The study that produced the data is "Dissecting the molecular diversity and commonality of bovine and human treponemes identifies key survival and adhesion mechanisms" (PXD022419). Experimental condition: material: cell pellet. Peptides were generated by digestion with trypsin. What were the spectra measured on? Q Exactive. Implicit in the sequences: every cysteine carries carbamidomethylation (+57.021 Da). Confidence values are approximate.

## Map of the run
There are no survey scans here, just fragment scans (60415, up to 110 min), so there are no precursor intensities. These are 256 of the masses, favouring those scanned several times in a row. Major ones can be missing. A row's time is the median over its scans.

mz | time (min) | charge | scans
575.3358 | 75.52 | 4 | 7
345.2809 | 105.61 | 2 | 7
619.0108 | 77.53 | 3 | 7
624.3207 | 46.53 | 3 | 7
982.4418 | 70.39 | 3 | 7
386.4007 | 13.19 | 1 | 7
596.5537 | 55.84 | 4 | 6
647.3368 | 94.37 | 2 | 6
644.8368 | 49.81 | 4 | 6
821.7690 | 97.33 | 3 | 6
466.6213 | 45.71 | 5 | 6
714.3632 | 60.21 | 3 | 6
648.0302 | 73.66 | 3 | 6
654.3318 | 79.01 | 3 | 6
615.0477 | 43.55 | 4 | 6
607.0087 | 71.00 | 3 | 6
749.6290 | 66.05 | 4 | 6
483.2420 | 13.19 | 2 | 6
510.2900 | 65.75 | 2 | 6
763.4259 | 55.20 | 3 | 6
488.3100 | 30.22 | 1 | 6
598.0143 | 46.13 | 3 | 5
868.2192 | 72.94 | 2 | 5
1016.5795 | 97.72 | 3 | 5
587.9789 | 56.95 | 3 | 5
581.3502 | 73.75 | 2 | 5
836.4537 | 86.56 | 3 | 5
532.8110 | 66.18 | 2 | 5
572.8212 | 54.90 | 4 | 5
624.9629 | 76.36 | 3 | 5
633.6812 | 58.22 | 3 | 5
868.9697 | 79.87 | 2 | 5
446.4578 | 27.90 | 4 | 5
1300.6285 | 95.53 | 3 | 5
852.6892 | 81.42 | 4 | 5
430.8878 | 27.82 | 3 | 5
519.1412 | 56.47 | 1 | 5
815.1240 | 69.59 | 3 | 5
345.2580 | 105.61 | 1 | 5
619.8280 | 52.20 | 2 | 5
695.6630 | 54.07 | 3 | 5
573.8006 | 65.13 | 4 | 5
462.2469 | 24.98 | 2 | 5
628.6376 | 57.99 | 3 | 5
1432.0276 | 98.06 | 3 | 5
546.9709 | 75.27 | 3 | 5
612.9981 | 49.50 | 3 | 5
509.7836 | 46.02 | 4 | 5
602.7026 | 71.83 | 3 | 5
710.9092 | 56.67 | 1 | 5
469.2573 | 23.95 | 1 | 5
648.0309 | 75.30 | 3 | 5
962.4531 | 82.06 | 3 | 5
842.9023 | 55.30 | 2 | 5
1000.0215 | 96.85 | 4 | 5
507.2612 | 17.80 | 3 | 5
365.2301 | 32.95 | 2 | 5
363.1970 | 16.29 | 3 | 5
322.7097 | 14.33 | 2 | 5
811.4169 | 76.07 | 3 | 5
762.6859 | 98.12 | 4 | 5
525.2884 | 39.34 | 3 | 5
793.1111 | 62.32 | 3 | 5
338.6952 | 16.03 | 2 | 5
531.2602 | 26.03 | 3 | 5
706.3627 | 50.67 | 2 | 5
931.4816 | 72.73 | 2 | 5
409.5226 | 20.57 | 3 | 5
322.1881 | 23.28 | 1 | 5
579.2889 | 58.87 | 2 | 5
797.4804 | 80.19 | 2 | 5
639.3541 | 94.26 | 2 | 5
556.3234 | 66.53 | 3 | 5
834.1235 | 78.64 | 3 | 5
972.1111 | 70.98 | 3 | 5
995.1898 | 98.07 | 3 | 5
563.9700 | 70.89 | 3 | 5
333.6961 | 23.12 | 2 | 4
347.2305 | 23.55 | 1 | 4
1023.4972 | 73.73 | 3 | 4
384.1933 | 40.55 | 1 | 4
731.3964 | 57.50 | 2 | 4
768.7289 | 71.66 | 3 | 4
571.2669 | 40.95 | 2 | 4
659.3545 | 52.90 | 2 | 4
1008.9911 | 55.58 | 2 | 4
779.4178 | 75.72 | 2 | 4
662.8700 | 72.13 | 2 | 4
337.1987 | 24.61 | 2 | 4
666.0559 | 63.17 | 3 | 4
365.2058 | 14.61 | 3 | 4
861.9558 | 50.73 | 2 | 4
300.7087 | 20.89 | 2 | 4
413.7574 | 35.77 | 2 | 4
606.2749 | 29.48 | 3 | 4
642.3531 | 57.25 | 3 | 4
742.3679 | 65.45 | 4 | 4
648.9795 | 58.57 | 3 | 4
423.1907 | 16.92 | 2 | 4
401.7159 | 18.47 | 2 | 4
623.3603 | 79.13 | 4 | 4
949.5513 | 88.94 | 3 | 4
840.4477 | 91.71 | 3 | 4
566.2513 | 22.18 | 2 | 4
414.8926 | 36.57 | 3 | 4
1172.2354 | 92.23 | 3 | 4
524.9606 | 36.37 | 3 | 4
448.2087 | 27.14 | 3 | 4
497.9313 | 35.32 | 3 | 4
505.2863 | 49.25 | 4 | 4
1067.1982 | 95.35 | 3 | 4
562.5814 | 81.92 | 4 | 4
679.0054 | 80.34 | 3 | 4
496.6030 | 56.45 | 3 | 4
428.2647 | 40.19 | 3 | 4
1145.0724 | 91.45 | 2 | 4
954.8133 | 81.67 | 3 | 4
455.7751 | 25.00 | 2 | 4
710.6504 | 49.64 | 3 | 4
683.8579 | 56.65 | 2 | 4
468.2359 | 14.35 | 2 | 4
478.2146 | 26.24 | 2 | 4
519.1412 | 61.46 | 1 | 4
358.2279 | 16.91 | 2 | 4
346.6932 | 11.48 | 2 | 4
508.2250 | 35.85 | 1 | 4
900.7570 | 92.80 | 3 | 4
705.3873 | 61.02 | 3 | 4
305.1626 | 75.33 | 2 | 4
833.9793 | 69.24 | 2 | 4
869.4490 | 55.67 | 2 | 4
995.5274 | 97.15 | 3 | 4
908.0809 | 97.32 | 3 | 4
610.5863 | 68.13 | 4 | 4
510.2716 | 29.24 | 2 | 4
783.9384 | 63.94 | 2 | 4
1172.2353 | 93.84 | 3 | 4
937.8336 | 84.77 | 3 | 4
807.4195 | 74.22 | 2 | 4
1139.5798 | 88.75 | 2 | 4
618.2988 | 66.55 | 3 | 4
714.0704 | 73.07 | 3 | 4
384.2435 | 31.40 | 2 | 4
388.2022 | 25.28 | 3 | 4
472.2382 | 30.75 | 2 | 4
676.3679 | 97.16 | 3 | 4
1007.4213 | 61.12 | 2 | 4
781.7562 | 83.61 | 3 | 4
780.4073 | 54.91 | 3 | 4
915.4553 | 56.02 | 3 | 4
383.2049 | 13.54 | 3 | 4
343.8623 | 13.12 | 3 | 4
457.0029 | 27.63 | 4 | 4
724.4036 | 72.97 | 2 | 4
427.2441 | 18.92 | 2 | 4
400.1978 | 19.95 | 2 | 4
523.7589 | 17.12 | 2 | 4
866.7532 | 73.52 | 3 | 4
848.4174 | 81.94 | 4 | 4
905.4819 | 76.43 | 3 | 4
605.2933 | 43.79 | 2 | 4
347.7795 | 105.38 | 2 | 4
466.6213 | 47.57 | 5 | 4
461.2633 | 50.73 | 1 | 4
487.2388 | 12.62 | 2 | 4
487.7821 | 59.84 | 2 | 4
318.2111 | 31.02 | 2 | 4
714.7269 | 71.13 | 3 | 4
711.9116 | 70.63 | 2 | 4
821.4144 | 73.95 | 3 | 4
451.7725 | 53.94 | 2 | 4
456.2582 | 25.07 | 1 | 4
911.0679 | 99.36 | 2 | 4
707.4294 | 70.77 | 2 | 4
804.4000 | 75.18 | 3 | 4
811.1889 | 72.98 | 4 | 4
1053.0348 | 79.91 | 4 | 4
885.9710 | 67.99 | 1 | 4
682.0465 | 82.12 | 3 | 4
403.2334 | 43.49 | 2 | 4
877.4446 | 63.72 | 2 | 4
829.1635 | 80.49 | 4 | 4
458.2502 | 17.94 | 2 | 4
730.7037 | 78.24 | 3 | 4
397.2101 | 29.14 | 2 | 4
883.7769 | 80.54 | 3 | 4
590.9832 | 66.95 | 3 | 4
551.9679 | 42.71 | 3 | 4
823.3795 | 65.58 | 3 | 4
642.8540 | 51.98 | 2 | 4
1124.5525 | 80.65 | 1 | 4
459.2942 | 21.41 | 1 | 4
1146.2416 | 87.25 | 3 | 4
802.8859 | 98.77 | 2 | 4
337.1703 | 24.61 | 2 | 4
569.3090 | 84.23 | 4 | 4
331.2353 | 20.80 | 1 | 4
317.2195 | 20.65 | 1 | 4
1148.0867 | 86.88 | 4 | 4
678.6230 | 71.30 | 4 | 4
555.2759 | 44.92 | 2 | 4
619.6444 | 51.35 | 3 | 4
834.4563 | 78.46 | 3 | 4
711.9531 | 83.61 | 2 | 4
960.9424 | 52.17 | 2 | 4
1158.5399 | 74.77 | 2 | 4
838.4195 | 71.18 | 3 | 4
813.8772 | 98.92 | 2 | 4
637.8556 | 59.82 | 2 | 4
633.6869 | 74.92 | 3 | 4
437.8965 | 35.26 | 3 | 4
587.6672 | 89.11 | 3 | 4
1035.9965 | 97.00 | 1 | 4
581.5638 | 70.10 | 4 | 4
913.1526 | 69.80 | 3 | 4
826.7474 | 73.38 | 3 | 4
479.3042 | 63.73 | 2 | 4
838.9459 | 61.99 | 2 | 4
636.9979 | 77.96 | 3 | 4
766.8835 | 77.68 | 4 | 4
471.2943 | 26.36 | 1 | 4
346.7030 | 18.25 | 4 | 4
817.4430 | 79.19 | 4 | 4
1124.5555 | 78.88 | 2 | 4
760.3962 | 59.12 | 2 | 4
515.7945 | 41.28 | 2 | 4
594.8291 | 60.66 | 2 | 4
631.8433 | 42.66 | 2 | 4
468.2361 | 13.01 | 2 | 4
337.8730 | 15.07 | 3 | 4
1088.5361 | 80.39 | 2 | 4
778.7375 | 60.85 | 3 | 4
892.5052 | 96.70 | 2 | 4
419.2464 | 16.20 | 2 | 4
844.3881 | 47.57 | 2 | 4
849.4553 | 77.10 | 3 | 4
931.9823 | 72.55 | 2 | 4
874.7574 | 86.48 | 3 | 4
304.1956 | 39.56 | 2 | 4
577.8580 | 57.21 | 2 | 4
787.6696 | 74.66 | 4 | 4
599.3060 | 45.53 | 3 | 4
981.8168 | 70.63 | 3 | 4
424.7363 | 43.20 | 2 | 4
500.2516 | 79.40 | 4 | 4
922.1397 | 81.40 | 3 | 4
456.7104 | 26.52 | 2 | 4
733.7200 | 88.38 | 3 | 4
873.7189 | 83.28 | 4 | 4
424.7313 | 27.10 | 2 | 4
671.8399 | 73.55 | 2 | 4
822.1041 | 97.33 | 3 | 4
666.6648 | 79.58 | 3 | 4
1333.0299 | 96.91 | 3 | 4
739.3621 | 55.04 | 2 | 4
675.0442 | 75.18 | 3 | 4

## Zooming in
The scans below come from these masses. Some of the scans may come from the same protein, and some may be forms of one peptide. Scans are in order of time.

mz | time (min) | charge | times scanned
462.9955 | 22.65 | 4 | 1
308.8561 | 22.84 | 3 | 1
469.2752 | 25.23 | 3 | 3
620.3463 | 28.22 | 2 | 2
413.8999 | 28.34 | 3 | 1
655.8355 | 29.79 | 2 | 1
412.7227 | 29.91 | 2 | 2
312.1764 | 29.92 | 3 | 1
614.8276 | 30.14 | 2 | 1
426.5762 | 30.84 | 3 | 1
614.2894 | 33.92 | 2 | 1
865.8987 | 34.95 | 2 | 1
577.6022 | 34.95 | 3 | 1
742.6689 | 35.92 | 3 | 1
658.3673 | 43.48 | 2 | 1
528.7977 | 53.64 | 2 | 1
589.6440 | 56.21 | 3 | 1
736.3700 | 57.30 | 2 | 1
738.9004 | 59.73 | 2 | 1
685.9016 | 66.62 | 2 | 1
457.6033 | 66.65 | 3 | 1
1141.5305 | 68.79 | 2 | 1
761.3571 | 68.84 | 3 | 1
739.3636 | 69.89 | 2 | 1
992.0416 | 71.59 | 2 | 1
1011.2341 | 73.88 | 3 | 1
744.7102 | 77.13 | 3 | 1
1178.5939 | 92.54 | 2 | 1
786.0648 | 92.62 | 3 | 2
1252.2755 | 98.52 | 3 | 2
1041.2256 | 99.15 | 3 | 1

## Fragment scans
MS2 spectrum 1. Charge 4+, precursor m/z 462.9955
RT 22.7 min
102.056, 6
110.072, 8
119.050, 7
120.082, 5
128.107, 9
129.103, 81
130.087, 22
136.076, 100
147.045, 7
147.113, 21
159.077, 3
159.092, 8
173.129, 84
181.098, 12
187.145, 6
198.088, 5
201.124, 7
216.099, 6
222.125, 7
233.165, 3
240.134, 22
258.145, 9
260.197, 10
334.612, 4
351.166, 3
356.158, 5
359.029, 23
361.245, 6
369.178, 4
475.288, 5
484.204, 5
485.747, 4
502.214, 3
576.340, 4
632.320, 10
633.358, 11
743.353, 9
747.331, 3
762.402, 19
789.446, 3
Ranking:
#1 SIEKEDEKTGVGTNTIK	almost certain
Source protein: Selenium-dependent molybdenum hydroxylase 1 (xdh, A0A0B7GUE1, Treponema phagedenis)
Identified fragments: imm E at 102.056; y1-H2O at 129.103; y1-NH3 at 130.087; y1 at 147.113; a2 at 173.129; b2 at 201.124; internal-TGV-H2O at 240.134; internal-TGV at 258.145; y2 at 260.197; y3 at 361.245; y4 at 475.288; internal-EKED at 502.214; y5 at 576.340; y6 at 633.358; y8 at 789.446

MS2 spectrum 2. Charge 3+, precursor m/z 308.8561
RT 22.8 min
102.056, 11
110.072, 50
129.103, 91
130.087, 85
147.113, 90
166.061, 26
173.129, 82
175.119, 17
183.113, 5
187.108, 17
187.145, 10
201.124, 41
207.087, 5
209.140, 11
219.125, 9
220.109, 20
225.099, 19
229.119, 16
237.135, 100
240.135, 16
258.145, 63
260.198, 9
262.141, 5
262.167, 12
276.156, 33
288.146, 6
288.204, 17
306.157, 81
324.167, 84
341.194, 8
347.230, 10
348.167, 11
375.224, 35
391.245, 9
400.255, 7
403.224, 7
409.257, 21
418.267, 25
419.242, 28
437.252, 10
Ranking:
#1 VHSIIVEK	almost certain
Source protein: Selenium-dependent molybdenum hydroxylase 1 (xdh, A0A0B7GUE1, Treponema phagedenis)
Identified fragments: imm E at 102.056; imm H at 110.072; y1-H2O at 129.103; y1-NH3 at 130.087; y1 at 147.113; internal-SI-CO at 173.129; internal-SI-H2O at 183.113; internal-SI at 201.124; internal-HS-H2O at 207.087; a2 at 209.140; internal-HS at 225.099; internal-VE at 229.119; b2 at 237.135; y2-H2O at 258.145; y2 at 276.156; b3-H2O at 306.157; b3 at 324.167; y3 at 375.224; a4 at 409.257; b4-H2O at 419.242; b4 at 437.252

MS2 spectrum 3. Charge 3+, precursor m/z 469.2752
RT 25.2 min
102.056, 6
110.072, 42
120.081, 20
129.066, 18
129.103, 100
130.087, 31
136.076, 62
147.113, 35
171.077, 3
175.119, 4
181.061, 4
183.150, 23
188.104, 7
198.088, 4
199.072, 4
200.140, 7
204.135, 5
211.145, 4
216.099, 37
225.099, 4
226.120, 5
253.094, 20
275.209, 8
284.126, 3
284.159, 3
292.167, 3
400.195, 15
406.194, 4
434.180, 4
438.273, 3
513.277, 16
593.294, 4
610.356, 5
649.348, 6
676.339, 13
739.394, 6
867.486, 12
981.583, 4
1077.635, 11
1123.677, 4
Ranking:
#1 TNLPLKETAYKK	almost certain
Source protein: Selenium-dependent molybdenum hydroxylase 1 (xdh, A0A0B7GUE1, Treponema phagedenis)
Identified fragments: imm E at 102.056; y1-H2O at 129.103; y1-NH3 at 130.087; imm Y at 136.076; y1 at 147.113; a2 at 188.104; b2-H2O at 198.088; b2-NH3 at 199.072; b2 at 216.099; y2 at 275.209; y3 at 438.273; y5 at 610.356; y6 at 739.394; y7 at 867.486; y9 at 1077.635

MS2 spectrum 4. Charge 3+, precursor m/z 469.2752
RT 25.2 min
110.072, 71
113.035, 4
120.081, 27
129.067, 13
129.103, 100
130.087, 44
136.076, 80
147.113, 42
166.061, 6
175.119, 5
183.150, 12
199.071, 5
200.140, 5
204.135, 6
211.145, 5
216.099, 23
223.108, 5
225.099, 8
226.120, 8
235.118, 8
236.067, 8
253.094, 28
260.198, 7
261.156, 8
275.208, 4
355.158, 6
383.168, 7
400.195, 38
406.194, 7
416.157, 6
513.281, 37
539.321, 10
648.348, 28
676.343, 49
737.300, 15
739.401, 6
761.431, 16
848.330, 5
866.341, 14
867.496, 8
Same precursor as scan 3 and at about the same time. Recurring here: that scan's b2, y1, y2, y6 and y7.
Ranking:
#1 TNLPLKETAYKK	highly likely
Source protein: Selenium-dependent molybdenum hydroxylase 1 (xdh, A0A0B7GUE1, Treponema phagedenis)
Identified fragments: y1-H2O at 129.103; y1-NH3 at 130.087; imm Y at 136.076; y1 at 147.113; b2-NH3 at 199.071; b2 at 216.099; y2 at 275.208; b5 at 539.321; y6 at 739.401; y7 at 867.496

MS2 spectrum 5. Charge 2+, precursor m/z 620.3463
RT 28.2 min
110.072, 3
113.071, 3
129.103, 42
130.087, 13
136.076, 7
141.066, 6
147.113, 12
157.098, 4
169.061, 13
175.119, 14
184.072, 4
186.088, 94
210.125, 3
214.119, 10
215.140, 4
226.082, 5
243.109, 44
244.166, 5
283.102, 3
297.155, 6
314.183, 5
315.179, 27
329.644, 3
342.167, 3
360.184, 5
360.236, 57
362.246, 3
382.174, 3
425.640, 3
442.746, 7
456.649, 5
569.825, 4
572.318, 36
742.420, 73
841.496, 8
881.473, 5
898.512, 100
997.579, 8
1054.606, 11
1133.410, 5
Ranking:
#1 NAGVGVGLPDKGR	almost certain
Source protein: Selenium-dependent molybdenum hydroxylase 1 (xdh, A0A0B7GUE1, Treponema phagedenis)
Identified fragments: internal-GV-CO at 129.103; internal-GV at 157.098; b2-NH3 at 169.061; y1 at 175.119; b2 at 186.088; internal-GVG at 214.119; b3-NH3 at 226.082; b3 at 243.109; y3 at 360.236; b5-NH3 at 382.174; y5 at 572.318; y7 at 742.420; y8 at 841.496; y9 at 898.512; y10 at 997.579; y11 at 1054.606

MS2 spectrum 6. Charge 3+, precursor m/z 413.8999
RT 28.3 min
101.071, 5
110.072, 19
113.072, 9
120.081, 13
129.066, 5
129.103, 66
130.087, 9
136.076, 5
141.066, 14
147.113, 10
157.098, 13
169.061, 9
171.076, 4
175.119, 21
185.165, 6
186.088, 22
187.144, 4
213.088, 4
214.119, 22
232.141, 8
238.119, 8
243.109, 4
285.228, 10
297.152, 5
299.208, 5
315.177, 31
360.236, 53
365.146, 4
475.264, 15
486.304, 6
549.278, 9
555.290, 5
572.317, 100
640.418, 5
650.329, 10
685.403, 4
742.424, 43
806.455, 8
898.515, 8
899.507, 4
The same neutral mass as scan 5, at another charge and at about the same time. Shared peaks include that scan's b2, b3, y1, y3, y5, y7 and y9.
Ranking:
#1 NAGVGVGLPDKGR	almost certain
Source protein: Selenium-dependent molybdenum hydroxylase 1 (xdh, A0A0B7GUE1, Treponema phagedenis)
Identified fragments: internal-AG-CO at 101.071; internal-AG at 129.066; internal-GV-CO at 129.103; internal-GV at 157.098; b2-NH3 at 169.061; y1 at 175.119; b2 at 186.088; internal-PD at 213.088; internal-GVG at 214.119; y2 at 232.141; b3 at 243.109; y3 at 360.236; y4 at 475.264; b7 at 555.290; y5 at 572.317; y6 at 685.403; y7 at 742.424; y9 at 898.515

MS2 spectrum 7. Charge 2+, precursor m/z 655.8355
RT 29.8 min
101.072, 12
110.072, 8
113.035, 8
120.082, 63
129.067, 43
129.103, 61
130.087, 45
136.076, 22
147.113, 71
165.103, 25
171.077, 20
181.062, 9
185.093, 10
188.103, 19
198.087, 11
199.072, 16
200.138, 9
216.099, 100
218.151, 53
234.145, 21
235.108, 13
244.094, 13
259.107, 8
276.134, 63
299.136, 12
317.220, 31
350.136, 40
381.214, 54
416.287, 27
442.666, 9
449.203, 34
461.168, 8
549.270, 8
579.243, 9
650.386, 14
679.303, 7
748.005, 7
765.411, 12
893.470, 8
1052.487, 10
Ranking:
#1 TNTTQDYAVVAK	almost certain
Source protein: HDIG domain-containing protein (FUT82_15085, A0AAE6IW35, Treponema phagedenis)
Identified fragments: imm Q at 101.072; y1-H2O at 129.103; y1-NH3 at 130.087; imm Y at 136.076; y1 at 147.113; a2 at 188.103; b2-H2O at 198.087; b2-NH3 at 199.072; y2-H2O at 200.138; b2 at 216.099; y2 at 218.151; internal-YA at 235.108; internal-QD at 244.094; b3-H2O at 299.136; y3 at 317.220; internal-DYA at 350.136; y4 at 416.287; internal-DYAV at 449.203; y6 at 650.386; y7 at 765.411; y8 at 893.470

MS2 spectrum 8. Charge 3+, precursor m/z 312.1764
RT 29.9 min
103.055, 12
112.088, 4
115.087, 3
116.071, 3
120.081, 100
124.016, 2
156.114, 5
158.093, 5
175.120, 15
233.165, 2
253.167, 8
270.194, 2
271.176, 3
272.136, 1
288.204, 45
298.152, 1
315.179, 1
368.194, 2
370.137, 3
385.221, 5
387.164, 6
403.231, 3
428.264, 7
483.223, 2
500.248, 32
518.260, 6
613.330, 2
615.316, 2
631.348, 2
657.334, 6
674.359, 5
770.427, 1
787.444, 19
Ranking:
#1 FLRDDLR	almost certain
Source protein: Selenium-dependent molybdenum hydroxylase 1 (xdh, A0A0B7GUE1, Treponema phagedenis)
Identified fragments: imm R-NH3 at 112.088; imm F at 120.081; y1-NH3 at 158.093; y1 at 175.120; a2 at 233.165; y2-H2O at 270.194; y2-NH3 at 271.176; internal-RD at 272.136; y2 at 288.204; y3-H2O at 385.221; internal-RDD at 387.164; y3 at 403.231; y4-H2O at 500.248; y4 at 518.260; y5-NH3 at 657.334; y5 at 674.359; y6 at 787.444

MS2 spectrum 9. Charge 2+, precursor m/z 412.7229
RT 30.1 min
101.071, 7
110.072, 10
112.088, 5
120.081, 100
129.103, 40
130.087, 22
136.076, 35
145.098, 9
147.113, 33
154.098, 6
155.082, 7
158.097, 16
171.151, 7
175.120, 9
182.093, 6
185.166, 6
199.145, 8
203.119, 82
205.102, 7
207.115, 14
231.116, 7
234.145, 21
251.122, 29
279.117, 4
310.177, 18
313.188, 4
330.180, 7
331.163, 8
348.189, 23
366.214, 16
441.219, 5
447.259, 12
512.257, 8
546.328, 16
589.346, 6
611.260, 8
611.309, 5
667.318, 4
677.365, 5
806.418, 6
Ranking:
#1 FMVVNSK	almost certain
Source protein: Selenium-dependent molybdenum hydroxylase 1 (xdh, A0A0B7GUE1, Treponema phagedenis)
Identified fragments: imm F at 120.081; y1-H2O at 129.103; y1-NH3 at 130.087; y1 at 147.113; internal-VV-CO at 171.151; internal-VV at 199.145; internal-MV at 231.116; y2 at 234.145; a2 at 251.122; b2 at 279.117; internal-VVN at 313.188; y3-H2O at 330.180; y3-NH3 at 331.163; y3 at 348.189; y4 at 447.259; y5 at 546.328; y6 at 677.365

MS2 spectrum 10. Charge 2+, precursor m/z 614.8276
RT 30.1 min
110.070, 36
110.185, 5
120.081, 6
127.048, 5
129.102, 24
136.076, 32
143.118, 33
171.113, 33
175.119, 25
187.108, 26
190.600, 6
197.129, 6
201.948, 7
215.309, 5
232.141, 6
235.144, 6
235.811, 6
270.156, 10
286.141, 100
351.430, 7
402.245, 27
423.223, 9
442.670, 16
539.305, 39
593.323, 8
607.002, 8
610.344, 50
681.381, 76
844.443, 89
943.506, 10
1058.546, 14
Ranking:
#1 VADVYAAHGIGR	almost certain
Source protein: Selenium-dependent molybdenum hydroxylase 1 (xdh, A0A0B7GUE1, Treponema phagedenis)
Identified fragments: imm H at 110.070; imm Y at 136.076; a2 at 143.118; b2 at 171.113; y1 at 175.119; y2 at 232.141; b3 at 286.141; y4 at 402.245; y5 at 539.305; y6 at 610.344; y7 at 681.381; y8 at 844.443; y9 at 943.506; y10 at 1058.546

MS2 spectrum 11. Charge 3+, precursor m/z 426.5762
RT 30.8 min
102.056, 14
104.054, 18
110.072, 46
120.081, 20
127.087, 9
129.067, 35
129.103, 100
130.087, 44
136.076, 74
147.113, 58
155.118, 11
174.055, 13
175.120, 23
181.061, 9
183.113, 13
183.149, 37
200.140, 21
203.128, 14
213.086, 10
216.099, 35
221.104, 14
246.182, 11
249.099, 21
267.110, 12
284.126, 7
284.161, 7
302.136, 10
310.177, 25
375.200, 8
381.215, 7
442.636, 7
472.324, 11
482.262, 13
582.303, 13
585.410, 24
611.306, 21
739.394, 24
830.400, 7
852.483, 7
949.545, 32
Compared with scan 3, this peptide measures about 128.10 Da lighter. Shared peaks include scan 3's b2 and y1. Moved by the same mass: scan 3's y3 to 310.177 (y2 here), y5 to 482.262 (y4 here), y6 to 611.306 (y5 here), y7 to 739.394 (y6 here), y9 to 949.545 (y8 here).
Ranking:
#1 TNLPLKETAYK	almost certain
Source protein: Selenium-dependent molybdenum hydroxylase 1 (xdh, A0A0B7GUE1, Treponema phagedenis)
Identified fragments: imm E at 102.056; y1-H2O at 129.103; y1-NH3 at 130.087; imm Y at 136.076; y1 at 147.113; b2 at 216.099; internal-ETA-H2O at 284.126; internal-ETA at 302.136; y2 at 310.177; y3 at 381.215; y4 at 482.262; y5 at 611.306; y6 at 739.394; y7 at 852.483; y8 at 949.545

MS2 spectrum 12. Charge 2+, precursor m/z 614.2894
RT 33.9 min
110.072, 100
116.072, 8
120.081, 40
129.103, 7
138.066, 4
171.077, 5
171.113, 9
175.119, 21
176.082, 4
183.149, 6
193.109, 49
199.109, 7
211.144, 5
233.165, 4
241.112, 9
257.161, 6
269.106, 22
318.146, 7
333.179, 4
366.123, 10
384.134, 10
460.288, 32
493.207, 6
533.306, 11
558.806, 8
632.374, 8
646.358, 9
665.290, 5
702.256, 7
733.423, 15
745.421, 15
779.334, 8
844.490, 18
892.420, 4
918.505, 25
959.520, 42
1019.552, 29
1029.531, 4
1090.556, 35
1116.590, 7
Ranking:
#1 STFLNTACGEK	highly likely
Source protein: GTPase Era (era, A0A0B7GUH5, Treponema phagedenis)
Identified fragments: imm F at 120.081; y1-H2O at 129.103; b2-H2O at 171.077; b3-H2O at 318.146; y3 at 333.179; y4 at 493.207; y6 at 665.290; y7 at 779.334; y8 at 892.420
Apparently also in the isolation window: HMDVVADSVVR, 2+, precursor 614.31. Ions: y1 at 175.119; b2 at 269.106; b3 at 384.134; y4 at 460.288; y7 at 745.421; y8 at 844.490; y9 at 959.520; y10 at 1090.556

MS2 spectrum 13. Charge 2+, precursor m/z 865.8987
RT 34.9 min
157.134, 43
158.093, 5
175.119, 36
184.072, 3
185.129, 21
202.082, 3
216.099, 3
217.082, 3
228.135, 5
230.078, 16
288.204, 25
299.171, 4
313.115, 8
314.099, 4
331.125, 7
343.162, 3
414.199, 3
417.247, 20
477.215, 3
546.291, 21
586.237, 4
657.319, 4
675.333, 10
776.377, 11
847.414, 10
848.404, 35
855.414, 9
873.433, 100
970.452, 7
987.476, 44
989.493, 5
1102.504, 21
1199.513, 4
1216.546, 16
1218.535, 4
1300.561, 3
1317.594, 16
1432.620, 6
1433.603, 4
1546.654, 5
Ranking:
#1 ALNDTNDNPTEEEIR	almost certain
Source protein: Selenium-dependent molybdenum hydroxylase 1 (xdh, A0A0B7GUE1, Treponema phagedenis)
Identified fragments: a2 at 157.134; y1-NH3 at 158.093; y1 at 175.119; b2 at 185.129; internal-ND-CO at 202.082; internal-TN at 216.099; internal-DT at 217.082; internal-LN at 228.135; internal-ND at 230.078; y2 at 288.204; b3 at 299.171; internal-NDT-H2O at 313.115; internal-NDT at 331.125; internal-LND at 343.162; b4 at 414.199; y3 at 417.247; y4 at 546.291; internal-PTEEE at 586.237; y5-H2O at 657.319; y5 at 675.333; y6 at 776.377; y7 at 873.433; y8-NH3 at 970.452; y8 at 987.476; y9 at 1102.504; y10-NH3 at 1199.513; y10 at 1216.546; y11-NH3 at 1300.561; y11 at 1317.594; y12 at 1432.620; y13 at 1546.654

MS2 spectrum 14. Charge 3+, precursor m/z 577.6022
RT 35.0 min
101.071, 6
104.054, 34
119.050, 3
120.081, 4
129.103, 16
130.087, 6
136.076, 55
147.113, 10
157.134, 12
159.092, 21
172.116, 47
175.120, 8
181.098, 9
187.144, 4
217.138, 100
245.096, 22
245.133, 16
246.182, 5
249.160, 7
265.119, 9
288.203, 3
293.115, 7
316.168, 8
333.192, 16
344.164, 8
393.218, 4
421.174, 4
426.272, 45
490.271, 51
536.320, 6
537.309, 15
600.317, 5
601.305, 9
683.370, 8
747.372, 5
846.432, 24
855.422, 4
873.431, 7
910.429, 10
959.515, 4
The same neutral mass as scan 13, in a different charge state and at about the same time. The peaks in common include that scan's y1, y2 and y7.
Ranking:
#1 ALNDTNDNPTEEEIR	about even
Source protein: Selenium-dependent molybdenum hydroxylase 1 (xdh, A0A0B7GUE1, Treponema phagedenis), if the peptide is right
Identified fragments: a2 at 157.134; y1 at 175.120; y2 at 288.203; y7-H2O at 855.422; y7 at 873.431
Apparently also in the isolation window: MLYEQPM(+15.99)VK, 2+, precursor 577.79. Ions: y1 at 147.113; b2 at 245.133; y2 at 246.182; y3 at 393.218; y4 at 490.271; y6 at 747.372; y7 at 910.429

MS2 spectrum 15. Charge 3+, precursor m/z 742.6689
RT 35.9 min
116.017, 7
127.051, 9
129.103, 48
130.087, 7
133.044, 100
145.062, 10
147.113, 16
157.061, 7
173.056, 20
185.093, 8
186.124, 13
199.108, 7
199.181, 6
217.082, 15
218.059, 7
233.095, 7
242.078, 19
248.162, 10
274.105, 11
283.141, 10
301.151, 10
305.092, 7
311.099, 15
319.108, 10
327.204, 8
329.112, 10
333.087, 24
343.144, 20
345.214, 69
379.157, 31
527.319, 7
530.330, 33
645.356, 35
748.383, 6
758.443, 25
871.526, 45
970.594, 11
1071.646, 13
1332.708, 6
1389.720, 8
Ranking:
#1 DGCSEGACGTCTVLIDGKPTK	almost certain
Source protein: Selenium-dependent molybdenum hydroxylase 1 (xdh, A0A0B7GUE1, Treponema phagedenis)
Identified fragments: y1-H2O at 129.103; y1-NH3 at 130.087; imm C(cam) at 133.044; a2 at 145.062; y1 at 147.113; b2 at 173.056; internal-GK at 186.124; internal-PT at 199.108; internal-SE at 217.082; internal-GC at 218.059; y2 at 248.162; internal-SEG at 274.105; internal-DGK at 301.151; a3 at 305.092; internal-CGT at 319.108; y3-H2O at 327.204; b3 at 333.087; y3 at 345.214; y10-H2O++ at 527.319; y5 at 530.330; y6 at 645.356; y7 at 758.443; y8 at 871.526; y9 at 970.594; y10 at 1071.646

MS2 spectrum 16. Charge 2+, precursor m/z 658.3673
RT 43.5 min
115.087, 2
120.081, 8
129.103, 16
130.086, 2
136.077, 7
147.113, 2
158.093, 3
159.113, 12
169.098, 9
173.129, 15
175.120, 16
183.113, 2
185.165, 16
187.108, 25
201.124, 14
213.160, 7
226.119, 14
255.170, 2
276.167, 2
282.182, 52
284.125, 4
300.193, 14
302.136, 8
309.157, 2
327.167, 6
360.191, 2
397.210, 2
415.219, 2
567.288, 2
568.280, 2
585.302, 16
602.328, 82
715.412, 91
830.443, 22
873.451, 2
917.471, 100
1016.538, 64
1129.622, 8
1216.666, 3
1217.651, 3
Ranking:
#1 VSIVSDIPQTTR	almost certain
Source protein: GTPase Era (era, A0A0B7GUH5, Treponema phagedenis)
Identified fragments: y1-NH3 at 158.093; a2 at 159.113; b2-H2O at 169.098; internal-SI-CO at 173.129; y1 at 175.120; internal-SI-H2O at 183.113; internal-IV-CO at 185.165; b2 at 187.108; internal-SI at 201.124; internal-IV at 213.160; internal-PQ at 226.119; y2 at 276.167; b3-H2O at 282.182; internal-VSD-H2O at 284.125; b3 at 300.193; internal-VSD at 302.136; internal-PQT-H2O at 309.157; internal-PQT at 327.167; y3-NH3 at 360.191; internal-IVSD at 415.219; y5-NH3 at 585.302; y5 at 602.328; y6 at 715.412; y7 at 830.443; y8 at 917.471; y9 at 1016.538; y10 at 1129.622; y11 at 1216.666

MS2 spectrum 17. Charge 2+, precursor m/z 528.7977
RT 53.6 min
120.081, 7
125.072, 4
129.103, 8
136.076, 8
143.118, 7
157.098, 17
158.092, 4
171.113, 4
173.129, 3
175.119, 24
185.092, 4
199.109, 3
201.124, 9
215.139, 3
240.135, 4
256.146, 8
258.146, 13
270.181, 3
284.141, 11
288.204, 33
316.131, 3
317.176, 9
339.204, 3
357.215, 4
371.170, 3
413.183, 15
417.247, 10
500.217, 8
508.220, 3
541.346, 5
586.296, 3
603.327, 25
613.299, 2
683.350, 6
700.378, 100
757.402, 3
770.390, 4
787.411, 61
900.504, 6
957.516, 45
Ranking:
#1 VGISPWEIR	almost certain
Source protein: Selenium-dependent molybdenum hydroxylase 1 (xdh, A0A0B7GUE1, Treponema phagedenis)
Identified fragments: a2 at 129.103; internal-GI-CO at 143.118; b2 at 157.098; y1-NH3 at 158.092; internal-GI at 171.113; internal-IS-CO at 173.129; y1 at 175.119; internal-SP at 185.092; internal-IS at 201.124; internal-GIS-H2O at 240.135; internal-PW-CO at 256.146; internal-GIS at 258.146; b3 at 270.181; internal-PW at 284.141; y2 at 288.204; internal-WE at 316.131; b4-H2O at 339.204; b4 at 357.215; internal-SPW at 371.170; internal-PWE at 413.183; y3 at 417.247; internal-SPWE at 500.217; y4-NH3 at 586.296; y4 at 603.327; y5-NH3 at 683.350; y5 at 700.378; y6-NH3 at 770.390; y6 at 787.411; y7 at 900.504; y8 at 957.516

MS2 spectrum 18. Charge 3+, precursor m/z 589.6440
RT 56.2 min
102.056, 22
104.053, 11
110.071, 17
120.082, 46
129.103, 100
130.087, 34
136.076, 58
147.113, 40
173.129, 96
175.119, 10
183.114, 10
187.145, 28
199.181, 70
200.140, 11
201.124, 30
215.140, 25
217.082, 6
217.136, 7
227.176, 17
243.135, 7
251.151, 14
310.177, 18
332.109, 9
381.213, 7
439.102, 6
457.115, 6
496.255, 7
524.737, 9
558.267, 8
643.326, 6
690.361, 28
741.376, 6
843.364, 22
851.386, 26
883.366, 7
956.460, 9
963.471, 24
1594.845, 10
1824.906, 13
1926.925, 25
Ranking:
#1 HLLNEEDILCVGNIK	highly likely
Source protein: Uncharacterized protein (TPHV1_260032, A0A0B7GU93, Treponema phagedenis)
Identified fragments: imm E at 102.056; imm H at 110.071; y1-H2O at 129.103; y1-NH3 at 130.087; y1 at 147.113; b2 at 251.151; y6 at 690.361; b7 at 851.386

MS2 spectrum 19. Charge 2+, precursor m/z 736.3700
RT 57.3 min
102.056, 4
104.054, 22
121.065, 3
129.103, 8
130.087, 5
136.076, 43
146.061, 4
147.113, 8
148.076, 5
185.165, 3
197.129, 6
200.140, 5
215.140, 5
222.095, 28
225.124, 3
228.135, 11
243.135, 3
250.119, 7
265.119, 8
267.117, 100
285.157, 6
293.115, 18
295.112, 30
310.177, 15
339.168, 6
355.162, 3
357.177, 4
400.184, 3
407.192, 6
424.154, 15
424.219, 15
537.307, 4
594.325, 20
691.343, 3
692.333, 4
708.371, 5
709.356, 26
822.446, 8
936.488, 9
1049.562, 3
Ranking:
#1 MYELNINGLNYK	almost certain
Source protein: Selenium-dependent molybdenum hydroxylase 1 (xdh, A0A0B7GUE1, Treponema phagedenis)
Identified fragments: imm E at 102.056; imm M at 104.054; y1-H2O at 129.103; y1-NH3 at 130.087; imm Y at 136.076; y1 at 147.113; internal-LN-CO at 200.140; internal-EL-CO at 215.140; internal-EL-H2O at 225.124; internal-LN at 228.135; internal-EL at 243.135; internal-YE-CO at 265.119; a2 at 267.117; internal-ING at 285.157; internal-YE at 293.115; b2 at 295.112; y2 at 310.177; internal-ELN-H2O at 339.168; internal-ELN at 357.177; y3-NH3 at 407.192; b3 at 424.154; y3 at 424.219; y4 at 537.307; y5 at 594.325; y6-NH3 at 691.343; y6 at 708.371

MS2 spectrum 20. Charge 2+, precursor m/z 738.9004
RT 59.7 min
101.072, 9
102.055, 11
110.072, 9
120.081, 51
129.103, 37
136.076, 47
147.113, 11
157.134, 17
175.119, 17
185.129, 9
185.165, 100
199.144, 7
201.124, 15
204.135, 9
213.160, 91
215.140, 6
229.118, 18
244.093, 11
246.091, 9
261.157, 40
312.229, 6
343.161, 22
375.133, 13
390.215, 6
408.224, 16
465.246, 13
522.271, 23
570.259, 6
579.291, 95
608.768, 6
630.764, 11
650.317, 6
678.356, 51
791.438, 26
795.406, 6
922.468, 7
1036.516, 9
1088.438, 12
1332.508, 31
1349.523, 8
Ranking:
#1 IVVENMLVGGGFGGK	almost certain
Source protein: Selenium-dependent molybdenum hydroxylase 1 (xdh, A0A0B7GUE1, Treponema phagedenis)
Identified fragments: imm E at 102.055; imm F at 120.081; y1-H2O at 129.103; y1 at 147.113; a2 at 185.165; internal-VV at 199.144; internal-VE-CO at 201.124; y2 at 204.135; b2 at 213.160; internal-VE at 229.118; internal-EN at 244.093; internal-NM at 246.091; y3 at 261.157; b3 at 312.229; internal-VEN at 343.161; internal-ENM at 375.133; y4-H2O at 390.215; y4 at 408.224; y5 at 465.246; y6 at 522.271; y7 at 579.291; y8 at 678.356; y9 at 791.438; y10 at 922.468; y11 at 1036.516

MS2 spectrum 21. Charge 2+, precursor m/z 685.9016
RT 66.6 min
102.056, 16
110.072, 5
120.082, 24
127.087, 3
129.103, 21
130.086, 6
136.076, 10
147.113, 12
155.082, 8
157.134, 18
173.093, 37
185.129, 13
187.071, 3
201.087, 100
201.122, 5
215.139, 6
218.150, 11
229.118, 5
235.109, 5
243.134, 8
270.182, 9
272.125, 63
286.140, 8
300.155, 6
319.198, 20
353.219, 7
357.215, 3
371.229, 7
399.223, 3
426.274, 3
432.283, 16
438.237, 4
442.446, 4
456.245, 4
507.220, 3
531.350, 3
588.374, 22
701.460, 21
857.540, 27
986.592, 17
Ranking:
#1 AEALEGVIGVLTAK	almost certain
Source protein: Selenium-dependent molybdenum hydroxylase 1 (xdh, A0A0B7GUE1, Treponema phagedenis)
Identified fragments: imm E at 102.056; y1-H2O at 129.103; y1-NH3 at 130.086; y1 at 147.113; internal-AL-CO at 157.134; a2 at 173.093; internal-AL at 185.129; internal-EG at 187.071; b2 at 201.087; y2-NH3 at 201.122; internal-LT at 215.139; y2 at 218.150; internal-LE at 243.134; internal-GVI at 270.182; b3 at 272.125; internal-EGV at 286.140; internal-LEG at 300.155; y3 at 319.198; internal-GVLT at 371.229; internal-LEGV at 399.223; y4 at 432.283; y5 at 531.350; y6 at 588.374; y7 at 701.460; y9 at 857.540; y10 at 986.592

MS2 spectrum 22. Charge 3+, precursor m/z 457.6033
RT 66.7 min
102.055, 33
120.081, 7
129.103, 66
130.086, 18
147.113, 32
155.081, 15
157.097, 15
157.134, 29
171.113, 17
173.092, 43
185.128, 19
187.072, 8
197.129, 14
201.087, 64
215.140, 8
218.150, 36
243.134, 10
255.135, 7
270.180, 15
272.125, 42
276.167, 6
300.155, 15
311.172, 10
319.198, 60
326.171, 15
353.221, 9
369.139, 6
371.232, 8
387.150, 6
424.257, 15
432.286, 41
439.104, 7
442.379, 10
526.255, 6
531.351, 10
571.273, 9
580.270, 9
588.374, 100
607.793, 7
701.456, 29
The same neutral mass as scan 21, at another charge and at about the same time. Shared peaks include scan 21's b3, y1, y2, y3, y4, y5, y6 and y7.
Ranking:
#1 AEALEGVIGVLTAK	almost certain
Source protein: Selenium-dependent molybdenum hydroxylase 1 (xdh, A0A0B7GUE1, Treponema phagedenis)
Identified fragments: imm E at 102.055; y1-H2O at 129.103; y1-NH3 at 130.086; y1 at 147.113; internal-GV at 157.097; internal-AL-CO at 157.134; internal-IG at 171.113; a2 at 173.092; internal-AL at 185.128; internal-EG at 187.072; internal-LT-H2O at 197.129; b2 at 201.087; internal-LT at 215.140; y2 at 218.150; internal-LE at 243.134; internal-GVI at 270.180; b3 at 272.125; internal-LEG at 300.155; y3 at 319.198; internal-GVLT at 371.232; y4 at 432.286; y5 at 531.351; b6 at 571.273; y6 at 588.374; y7 at 701.456

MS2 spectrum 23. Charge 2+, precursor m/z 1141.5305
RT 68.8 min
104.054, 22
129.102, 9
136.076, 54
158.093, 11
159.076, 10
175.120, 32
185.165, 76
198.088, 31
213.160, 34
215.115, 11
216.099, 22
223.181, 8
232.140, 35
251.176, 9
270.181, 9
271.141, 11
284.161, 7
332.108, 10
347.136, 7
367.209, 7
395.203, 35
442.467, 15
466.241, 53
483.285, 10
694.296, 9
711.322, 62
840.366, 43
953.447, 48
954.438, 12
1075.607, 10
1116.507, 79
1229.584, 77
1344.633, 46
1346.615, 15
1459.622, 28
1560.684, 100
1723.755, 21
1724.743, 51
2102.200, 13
Ranking:
#1 VLGTGMYTDDLYLENMAYGR	almost certain
Source protein: Selenium-dependent molybdenum hydroxylase 1 (xdh, A0A0B7GUE1, Treponema phagedenis)
Identified fragments: imm M at 104.054; imm Y at 136.076; y1-NH3 at 158.093; internal-GT at 159.076; y1 at 175.120; a2 at 185.165; internal-GTG-H2O at 198.088; b2 at 213.160; y2-NH3 at 215.115; internal-GTG at 216.099; y2 at 232.140; b3 at 270.181; internal-TDD at 332.108; internal-GTGM at 347.136; y3 at 395.203; y4 at 466.241; y6-NH3 at 694.296; y6 at 711.322; y7 at 840.366; y8 at 953.447; y9 at 1116.507; y10 at 1229.584; y11 at 1344.633; y13 at 1560.684; y14 at 1723.755

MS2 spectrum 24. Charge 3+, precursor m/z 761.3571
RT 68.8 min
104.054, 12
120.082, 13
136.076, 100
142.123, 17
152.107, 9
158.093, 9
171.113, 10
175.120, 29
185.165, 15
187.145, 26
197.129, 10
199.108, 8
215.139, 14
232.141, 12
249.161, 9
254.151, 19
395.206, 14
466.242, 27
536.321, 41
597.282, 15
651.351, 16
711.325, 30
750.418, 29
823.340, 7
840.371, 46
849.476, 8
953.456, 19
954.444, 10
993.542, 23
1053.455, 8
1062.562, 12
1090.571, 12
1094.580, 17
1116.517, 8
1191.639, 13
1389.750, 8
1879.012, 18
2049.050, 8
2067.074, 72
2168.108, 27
Same neutral mass as scan 23, in a different charge state and at about the same time. Shared peaks include scan 23's y1, y2, y3, y4, y6, y7, y8 and y9.
Ranking:
#1 VLGTGMYTDDLYLENMAYGR	almost certain
Source protein: Selenium-dependent molybdenum hydroxylase 1 (xdh, A0A0B7GUE1, Treponema phagedenis)
Identified fragments: imm M at 104.054; imm Y at 136.076; y1-NH3 at 158.093; internal-LG at 171.113; y1 at 175.120; a2 at 185.165; y2 at 232.141; y3 at 395.206; y4 at 466.242; y5 at 597.282; y6 at 711.325; y7-NH3 at 823.340; y7 at 840.371; y8 at 953.456; b10 at 1053.455; y9 at 1116.517
Apparently also in the isolation window: LTGMSFRVPTPTGSVVDLTFR, 3+, precursor 761.07. Ions: b2 at 215.139; y4 at 536.321; y5 at 651.351; y6 at 750.418; y9 at 993.542; b10 at 1090.571; y10 at 1094.580; y11 at 1191.639; y13 at 1389.750; y17 at 1879.012; y19 at 2067.074

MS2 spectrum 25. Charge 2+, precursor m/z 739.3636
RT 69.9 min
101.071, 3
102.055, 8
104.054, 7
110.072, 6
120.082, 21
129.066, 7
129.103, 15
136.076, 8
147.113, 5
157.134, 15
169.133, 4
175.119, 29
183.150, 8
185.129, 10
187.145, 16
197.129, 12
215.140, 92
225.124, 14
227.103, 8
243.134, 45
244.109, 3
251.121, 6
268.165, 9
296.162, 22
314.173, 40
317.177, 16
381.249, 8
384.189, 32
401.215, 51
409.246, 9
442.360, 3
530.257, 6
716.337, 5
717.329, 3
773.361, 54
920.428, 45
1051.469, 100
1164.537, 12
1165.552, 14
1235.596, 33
Ranking:
#1 EIAIMFGWEPER	almost certain
Source protein: Selenium-dependent molybdenum hydroxylase 1 (xdh, A0A0B7GUE1, Treponema phagedenis)
Identified fragments: a1 at 102.055; imm M at 104.054; imm F at 120.082; internal-IA-CO at 157.134; y1 at 175.119; internal-IA at 185.129; a2 at 215.140; b2-H2O at 225.124; internal-EP at 227.103; b2 at 243.134; internal-GW at 244.109; b3-H2O at 296.162; b3 at 314.173; y3-NH3 at 384.189; y3 at 401.215; b4-H2O at 409.246; y4 at 530.257; y5 at 716.337; y6 at 773.361; y7 at 920.428; y8 at 1051.469; y10 at 1235.596

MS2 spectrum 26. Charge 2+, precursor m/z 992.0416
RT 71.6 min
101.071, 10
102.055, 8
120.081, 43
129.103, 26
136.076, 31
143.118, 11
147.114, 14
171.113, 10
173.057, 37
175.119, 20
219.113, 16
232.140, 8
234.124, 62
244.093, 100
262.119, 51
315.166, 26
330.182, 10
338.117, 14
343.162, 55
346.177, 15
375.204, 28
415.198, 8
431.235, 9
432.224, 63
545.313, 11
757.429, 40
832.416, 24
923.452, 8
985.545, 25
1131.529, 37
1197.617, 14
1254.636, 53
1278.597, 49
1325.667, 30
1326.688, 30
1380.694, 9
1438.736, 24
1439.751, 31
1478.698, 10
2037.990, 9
Ranking:
#1 NFIGILAGPDIDVNLQQR	almost certain
Source protein: Uncharacterized protein (TPHV1_260032, A0A0B7GU93, Treponema phagedenis)
Identified fragments: imm Q at 101.071; imm F at 120.081; internal-IG-CO at 143.118; internal-IG at 171.113; y1 at 175.119; a2 at 234.124; b2 at 262.119; b3 at 375.204; b4-NH3 at 415.198; y3 at 431.235; b4 at 432.224; b5 at 545.313; y6 at 757.429; y8 at 985.545; y10 at 1197.617; y11 at 1254.636; y12 at 1325.667; b14 at 1439.751

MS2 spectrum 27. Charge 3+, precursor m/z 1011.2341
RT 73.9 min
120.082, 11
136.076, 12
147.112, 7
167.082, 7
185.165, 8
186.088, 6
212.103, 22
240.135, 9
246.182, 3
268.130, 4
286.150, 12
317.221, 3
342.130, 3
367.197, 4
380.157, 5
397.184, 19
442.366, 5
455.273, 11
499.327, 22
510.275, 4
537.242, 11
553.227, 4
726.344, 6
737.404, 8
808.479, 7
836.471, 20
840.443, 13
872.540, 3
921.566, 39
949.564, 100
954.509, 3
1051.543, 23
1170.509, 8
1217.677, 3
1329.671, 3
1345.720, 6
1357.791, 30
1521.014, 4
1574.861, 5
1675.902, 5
Ranking:
#1 NAIRPGQVLPNGQITDPSTSLVETLLAVK	highly likely
Source protein: Selenium-dependent molybdenum hydroxylase 1 (xdh, A0A0B7GUE1, Treponema phagedenis)
Identified fragments: y1 at 147.112; b2 at 186.088; internal-PN at 212.103; y2 at 246.182; y3 at 317.221; internal-PNGQ at 397.184; b4 at 455.273; b7 at 737.404; a8 at 808.479; b8 at 836.471; y8 at 872.540; a9 at 921.566; b9 at 949.564; b12 at 1217.677; b13 at 1345.720; y13 at 1357.791

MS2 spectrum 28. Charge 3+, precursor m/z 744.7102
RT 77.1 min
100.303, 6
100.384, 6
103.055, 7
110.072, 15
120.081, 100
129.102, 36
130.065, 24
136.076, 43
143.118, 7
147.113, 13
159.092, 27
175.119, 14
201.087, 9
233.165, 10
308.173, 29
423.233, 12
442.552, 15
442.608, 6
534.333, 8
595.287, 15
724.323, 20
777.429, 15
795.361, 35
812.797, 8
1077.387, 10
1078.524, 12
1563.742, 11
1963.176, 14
Ranking:
#1 IGHIIQDWDVFIAEGDFTR	almost certain
Source protein: Selenium-dependent molybdenum hydroxylase 1 (xdh, A0A0B7GUE1, Treponema phagedenis)
Identified fragments: imm H at 110.072; imm F at 120.081; a2 at 143.118; imm W at 159.092; y1 at 175.119; internal-AE at 201.087; b3 at 308.173; y3 at 423.233; b5 at 534.333; y5 at 595.287; y6 at 724.323; b7 at 777.429; y7 at 795.361; b9 at 1078.524

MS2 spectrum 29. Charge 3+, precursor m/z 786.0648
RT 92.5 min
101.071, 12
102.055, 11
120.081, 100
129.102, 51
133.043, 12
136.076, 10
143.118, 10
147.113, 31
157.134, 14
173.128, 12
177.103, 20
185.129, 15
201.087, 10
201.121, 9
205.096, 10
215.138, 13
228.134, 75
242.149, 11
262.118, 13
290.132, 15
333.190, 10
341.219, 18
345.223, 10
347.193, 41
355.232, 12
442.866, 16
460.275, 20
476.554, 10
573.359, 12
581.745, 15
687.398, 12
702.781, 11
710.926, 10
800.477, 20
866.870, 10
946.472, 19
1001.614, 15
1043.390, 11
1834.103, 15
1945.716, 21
Ranking:
#1 GFGVCQSCFAIESLLNILAEK	highly likely
Source protein: Selenium-dependent molybdenum hydroxylase 1 (xdh, A0A0B7GUE1, Treponema phagedenis)
Identified fragments: imm Q at 101.071; imm E at 102.055; imm F at 120.081; y1-H2O at 129.102; imm C(cam) at 133.043; y1 at 147.113; a2 at 177.103; b2 at 205.096; b3 at 262.118; internal-LLN at 341.219; y3 at 347.193; y4 at 460.275; y5 at 573.359; y6 at 687.398; y7 at 800.477; b9 at 1043.390

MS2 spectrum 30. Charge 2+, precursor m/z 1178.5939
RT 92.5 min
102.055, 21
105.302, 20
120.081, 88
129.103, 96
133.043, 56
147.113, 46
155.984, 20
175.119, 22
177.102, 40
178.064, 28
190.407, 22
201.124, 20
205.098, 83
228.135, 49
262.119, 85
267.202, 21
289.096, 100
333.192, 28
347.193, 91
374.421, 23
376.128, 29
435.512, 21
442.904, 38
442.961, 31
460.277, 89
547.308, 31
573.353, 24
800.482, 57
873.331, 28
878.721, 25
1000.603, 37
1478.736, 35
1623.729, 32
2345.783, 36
Same neutral mass as scan 29, at another charge and at about the same time. Shared peaks include scan 29's b2, b3, y1, y3, y4 and y7.
Ranking:
#1 GFGVCQSCFAIESLLNILAEK	highly likely
Source protein: Selenium-dependent molybdenum hydroxylase 1 (xdh, A0A0B7GUE1, Treponema phagedenis)
Identified fragments: imm E at 102.055; imm F at 120.081; y1-H2O at 129.103; imm C(cam) at 133.043; y1 at 147.113; a2 at 177.102; internal-SL at 201.124; b2 at 205.098; internal-LN at 228.135; b3 at 262.119; internal-CQ at 289.096; y3 at 347.193; internal-CQS at 376.128; y4 at 460.277; y7 at 800.482; y9 at 1000.603

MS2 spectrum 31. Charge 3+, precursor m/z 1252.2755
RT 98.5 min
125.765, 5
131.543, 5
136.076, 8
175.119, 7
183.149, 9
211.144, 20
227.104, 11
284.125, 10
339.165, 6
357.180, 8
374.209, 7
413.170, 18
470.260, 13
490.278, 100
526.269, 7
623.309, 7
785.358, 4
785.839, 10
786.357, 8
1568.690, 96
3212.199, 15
Ranking:
#1 INELLSCLMTLLPEGEPLYPPDFYTDQDPAFR	about even
Source protein: GTPase Era (era, A0A0B7GUH5, Treponema phagedenis), if the peptide is right
Identified fragments: imm Y at 136.076; y1 at 175.119; internal-LP-CO at 183.149; internal-LP at 211.144; internal-PE at 227.104; internal-PEG at 284.125; b3-H2O at 339.165; b3 at 357.180; internal-PLY at 374.209; internal-PEGE at 413.170; b4 at 470.260; y4 at 490.278; internal-PEGEPL at 623.309; y13 at 1568.690

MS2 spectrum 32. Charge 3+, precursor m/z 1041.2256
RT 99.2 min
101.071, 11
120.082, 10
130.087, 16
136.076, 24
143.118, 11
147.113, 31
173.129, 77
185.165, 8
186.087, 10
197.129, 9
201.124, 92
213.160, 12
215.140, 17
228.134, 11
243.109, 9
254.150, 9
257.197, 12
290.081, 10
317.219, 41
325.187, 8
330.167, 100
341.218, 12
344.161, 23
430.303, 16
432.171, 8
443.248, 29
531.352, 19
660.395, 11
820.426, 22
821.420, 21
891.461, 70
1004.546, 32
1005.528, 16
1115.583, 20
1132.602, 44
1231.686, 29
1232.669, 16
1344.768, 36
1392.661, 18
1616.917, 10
Ranking:
#1 TVEIYSGATDIGQGIATVLVQIACETLGLK as its M+1 isotope	almost certain
Source protein: Selenium-dependent molybdenum hydroxylase 1 (xdh, A0A0B7GUE1, Treponema phagedenis)
Identified fragments: imm Q at 101.071; y1-NH3 at 130.087; imm Y at 136.076; y1 at 147.113; a2 at 173.129; internal-VL-CO at 185.165; internal-GQ at 186.087; internal-TL-H2O at 197.129; b2 at 201.124; internal-VL at 213.160; internal-TL at 215.140; internal-VQ at 228.134; internal-GQG at 243.109; internal-CE at 290.081; y3 at 317.219; b3 at 330.167; internal-LVQ at 341.218; y4 at 430.303; b4 at 443.248; y5 at 531.352; y6 at 660.395; y7 at 820.426; y8 at 891.461; y9 at 1004.546; y10-NH3 at 1115.583; y10 at 1132.602; y11 at 1231.686; y12 at 1344.768; b14 at 1392.661

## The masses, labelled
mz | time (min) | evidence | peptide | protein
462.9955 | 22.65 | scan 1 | SIEKEDEKTGVGTNTIK | xdh
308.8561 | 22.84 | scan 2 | VHSIIVEK | xdh
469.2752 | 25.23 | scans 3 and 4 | TNLPLKETAYKK | xdh
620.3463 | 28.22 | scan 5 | NAGVGVGLPDKGR | xdh
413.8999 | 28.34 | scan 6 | NAGVGVGLPDKGR | xdh
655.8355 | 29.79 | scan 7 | TNTTQDYAVVAK | HDIG domain-containing protein (A0AAE6IW35)
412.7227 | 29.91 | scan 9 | FMVVNSK | xdh
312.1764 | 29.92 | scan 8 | FLRDDLR | xdh
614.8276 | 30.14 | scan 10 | VADVYAAHGIGR | xdh
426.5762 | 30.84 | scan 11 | TNLPLKETAYK | xdh
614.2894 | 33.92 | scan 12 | STFLNTACGEK | era
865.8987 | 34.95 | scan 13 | ALNDTNDNPTEEEIR | xdh
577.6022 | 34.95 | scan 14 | ALNDTNDNPTEEEIR (uncertain) | xdh, if the peptide is right
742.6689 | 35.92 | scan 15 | DGCSEGACGTCTVLIDGKPTK | xdh
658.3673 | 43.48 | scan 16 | VSIVSDIPQTTR | era
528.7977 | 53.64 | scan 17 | VGISPWEIR | xdh
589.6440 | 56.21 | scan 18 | HLLNEEDILCVGNIK | Uncharacterized protein (A0A0B7GU93)
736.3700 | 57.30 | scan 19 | MYELNINGLNYK | xdh
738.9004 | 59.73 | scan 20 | IVVENMLVGGGFGGK | xdh
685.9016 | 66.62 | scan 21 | AEALEGVIGVLTAK | xdh
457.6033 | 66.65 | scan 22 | AEALEGVIGVLTAK | xdh
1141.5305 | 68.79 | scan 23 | VLGTGMYTDDLYLENMAYGR | xdh
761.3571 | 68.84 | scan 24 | VLGTGMYTDDLYLENMAYGR | xdh
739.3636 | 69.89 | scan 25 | EIAIMFGWEPER | xdh
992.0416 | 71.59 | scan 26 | NFIGILAGPDIDVNLQQR | Uncharacterized protein (A0A0B7GU93)
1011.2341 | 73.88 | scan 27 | NAIRPGQVLPNGQITDPSTSLVETLLAVK | xdh
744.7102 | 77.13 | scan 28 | IGHIIQDWDVFIAEGDFTR | xdh
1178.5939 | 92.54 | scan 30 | GFGVCQSCFAIESLLNILAEK | xdh
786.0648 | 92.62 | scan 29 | GFGVCQSCFAIESLLNILAEK | xdh
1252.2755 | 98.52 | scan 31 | INELLSCLMTLLPEGEPLYPPDFYTDQDPAFR (uncertain) | era, if the peptide is right
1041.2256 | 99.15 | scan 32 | TVEIYSGATDIGQGIATVLVQIACETLGLK as its M+1 isotope | xdh

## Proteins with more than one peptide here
- Scans 1, 2, 3, 4, 5, 6, 8, 9, 10, 11, 13, 15, 17, 19, 20, 21, 22, 23, 24, 25, 27, 28, 29, 30 and 32: 20 peptides of Selenium-dependent molybdenum hydroxylase 1 (xdh, A0A0B7GUE1, Treponema phagedenis). These scans cover residues 1-12, 22-28, 34-54, 107-121, 153-169, 176-195, 214-227, 234-252, 371-397, 507-536, 539-567, 585-597, 606-635, 641-647, 731-742, 794-801 and 838-849 of its 849 residues. Scan 14 may belong here too.
- Scans 12 and 16: 2 peptides of GTPase Era (era, A0A0B7GUH5, Treponema phagedenis). These scans cover residues 17-39 of its 295 residues. Scan 31 may belong here too.
- Scans 18 and 26: 2 peptides of Uncharacterized protein (TPHV1_260032, A0A0B7GU93, Treponema phagedenis). These scans cover residues 117-134 and 248-262 of its 294 residues.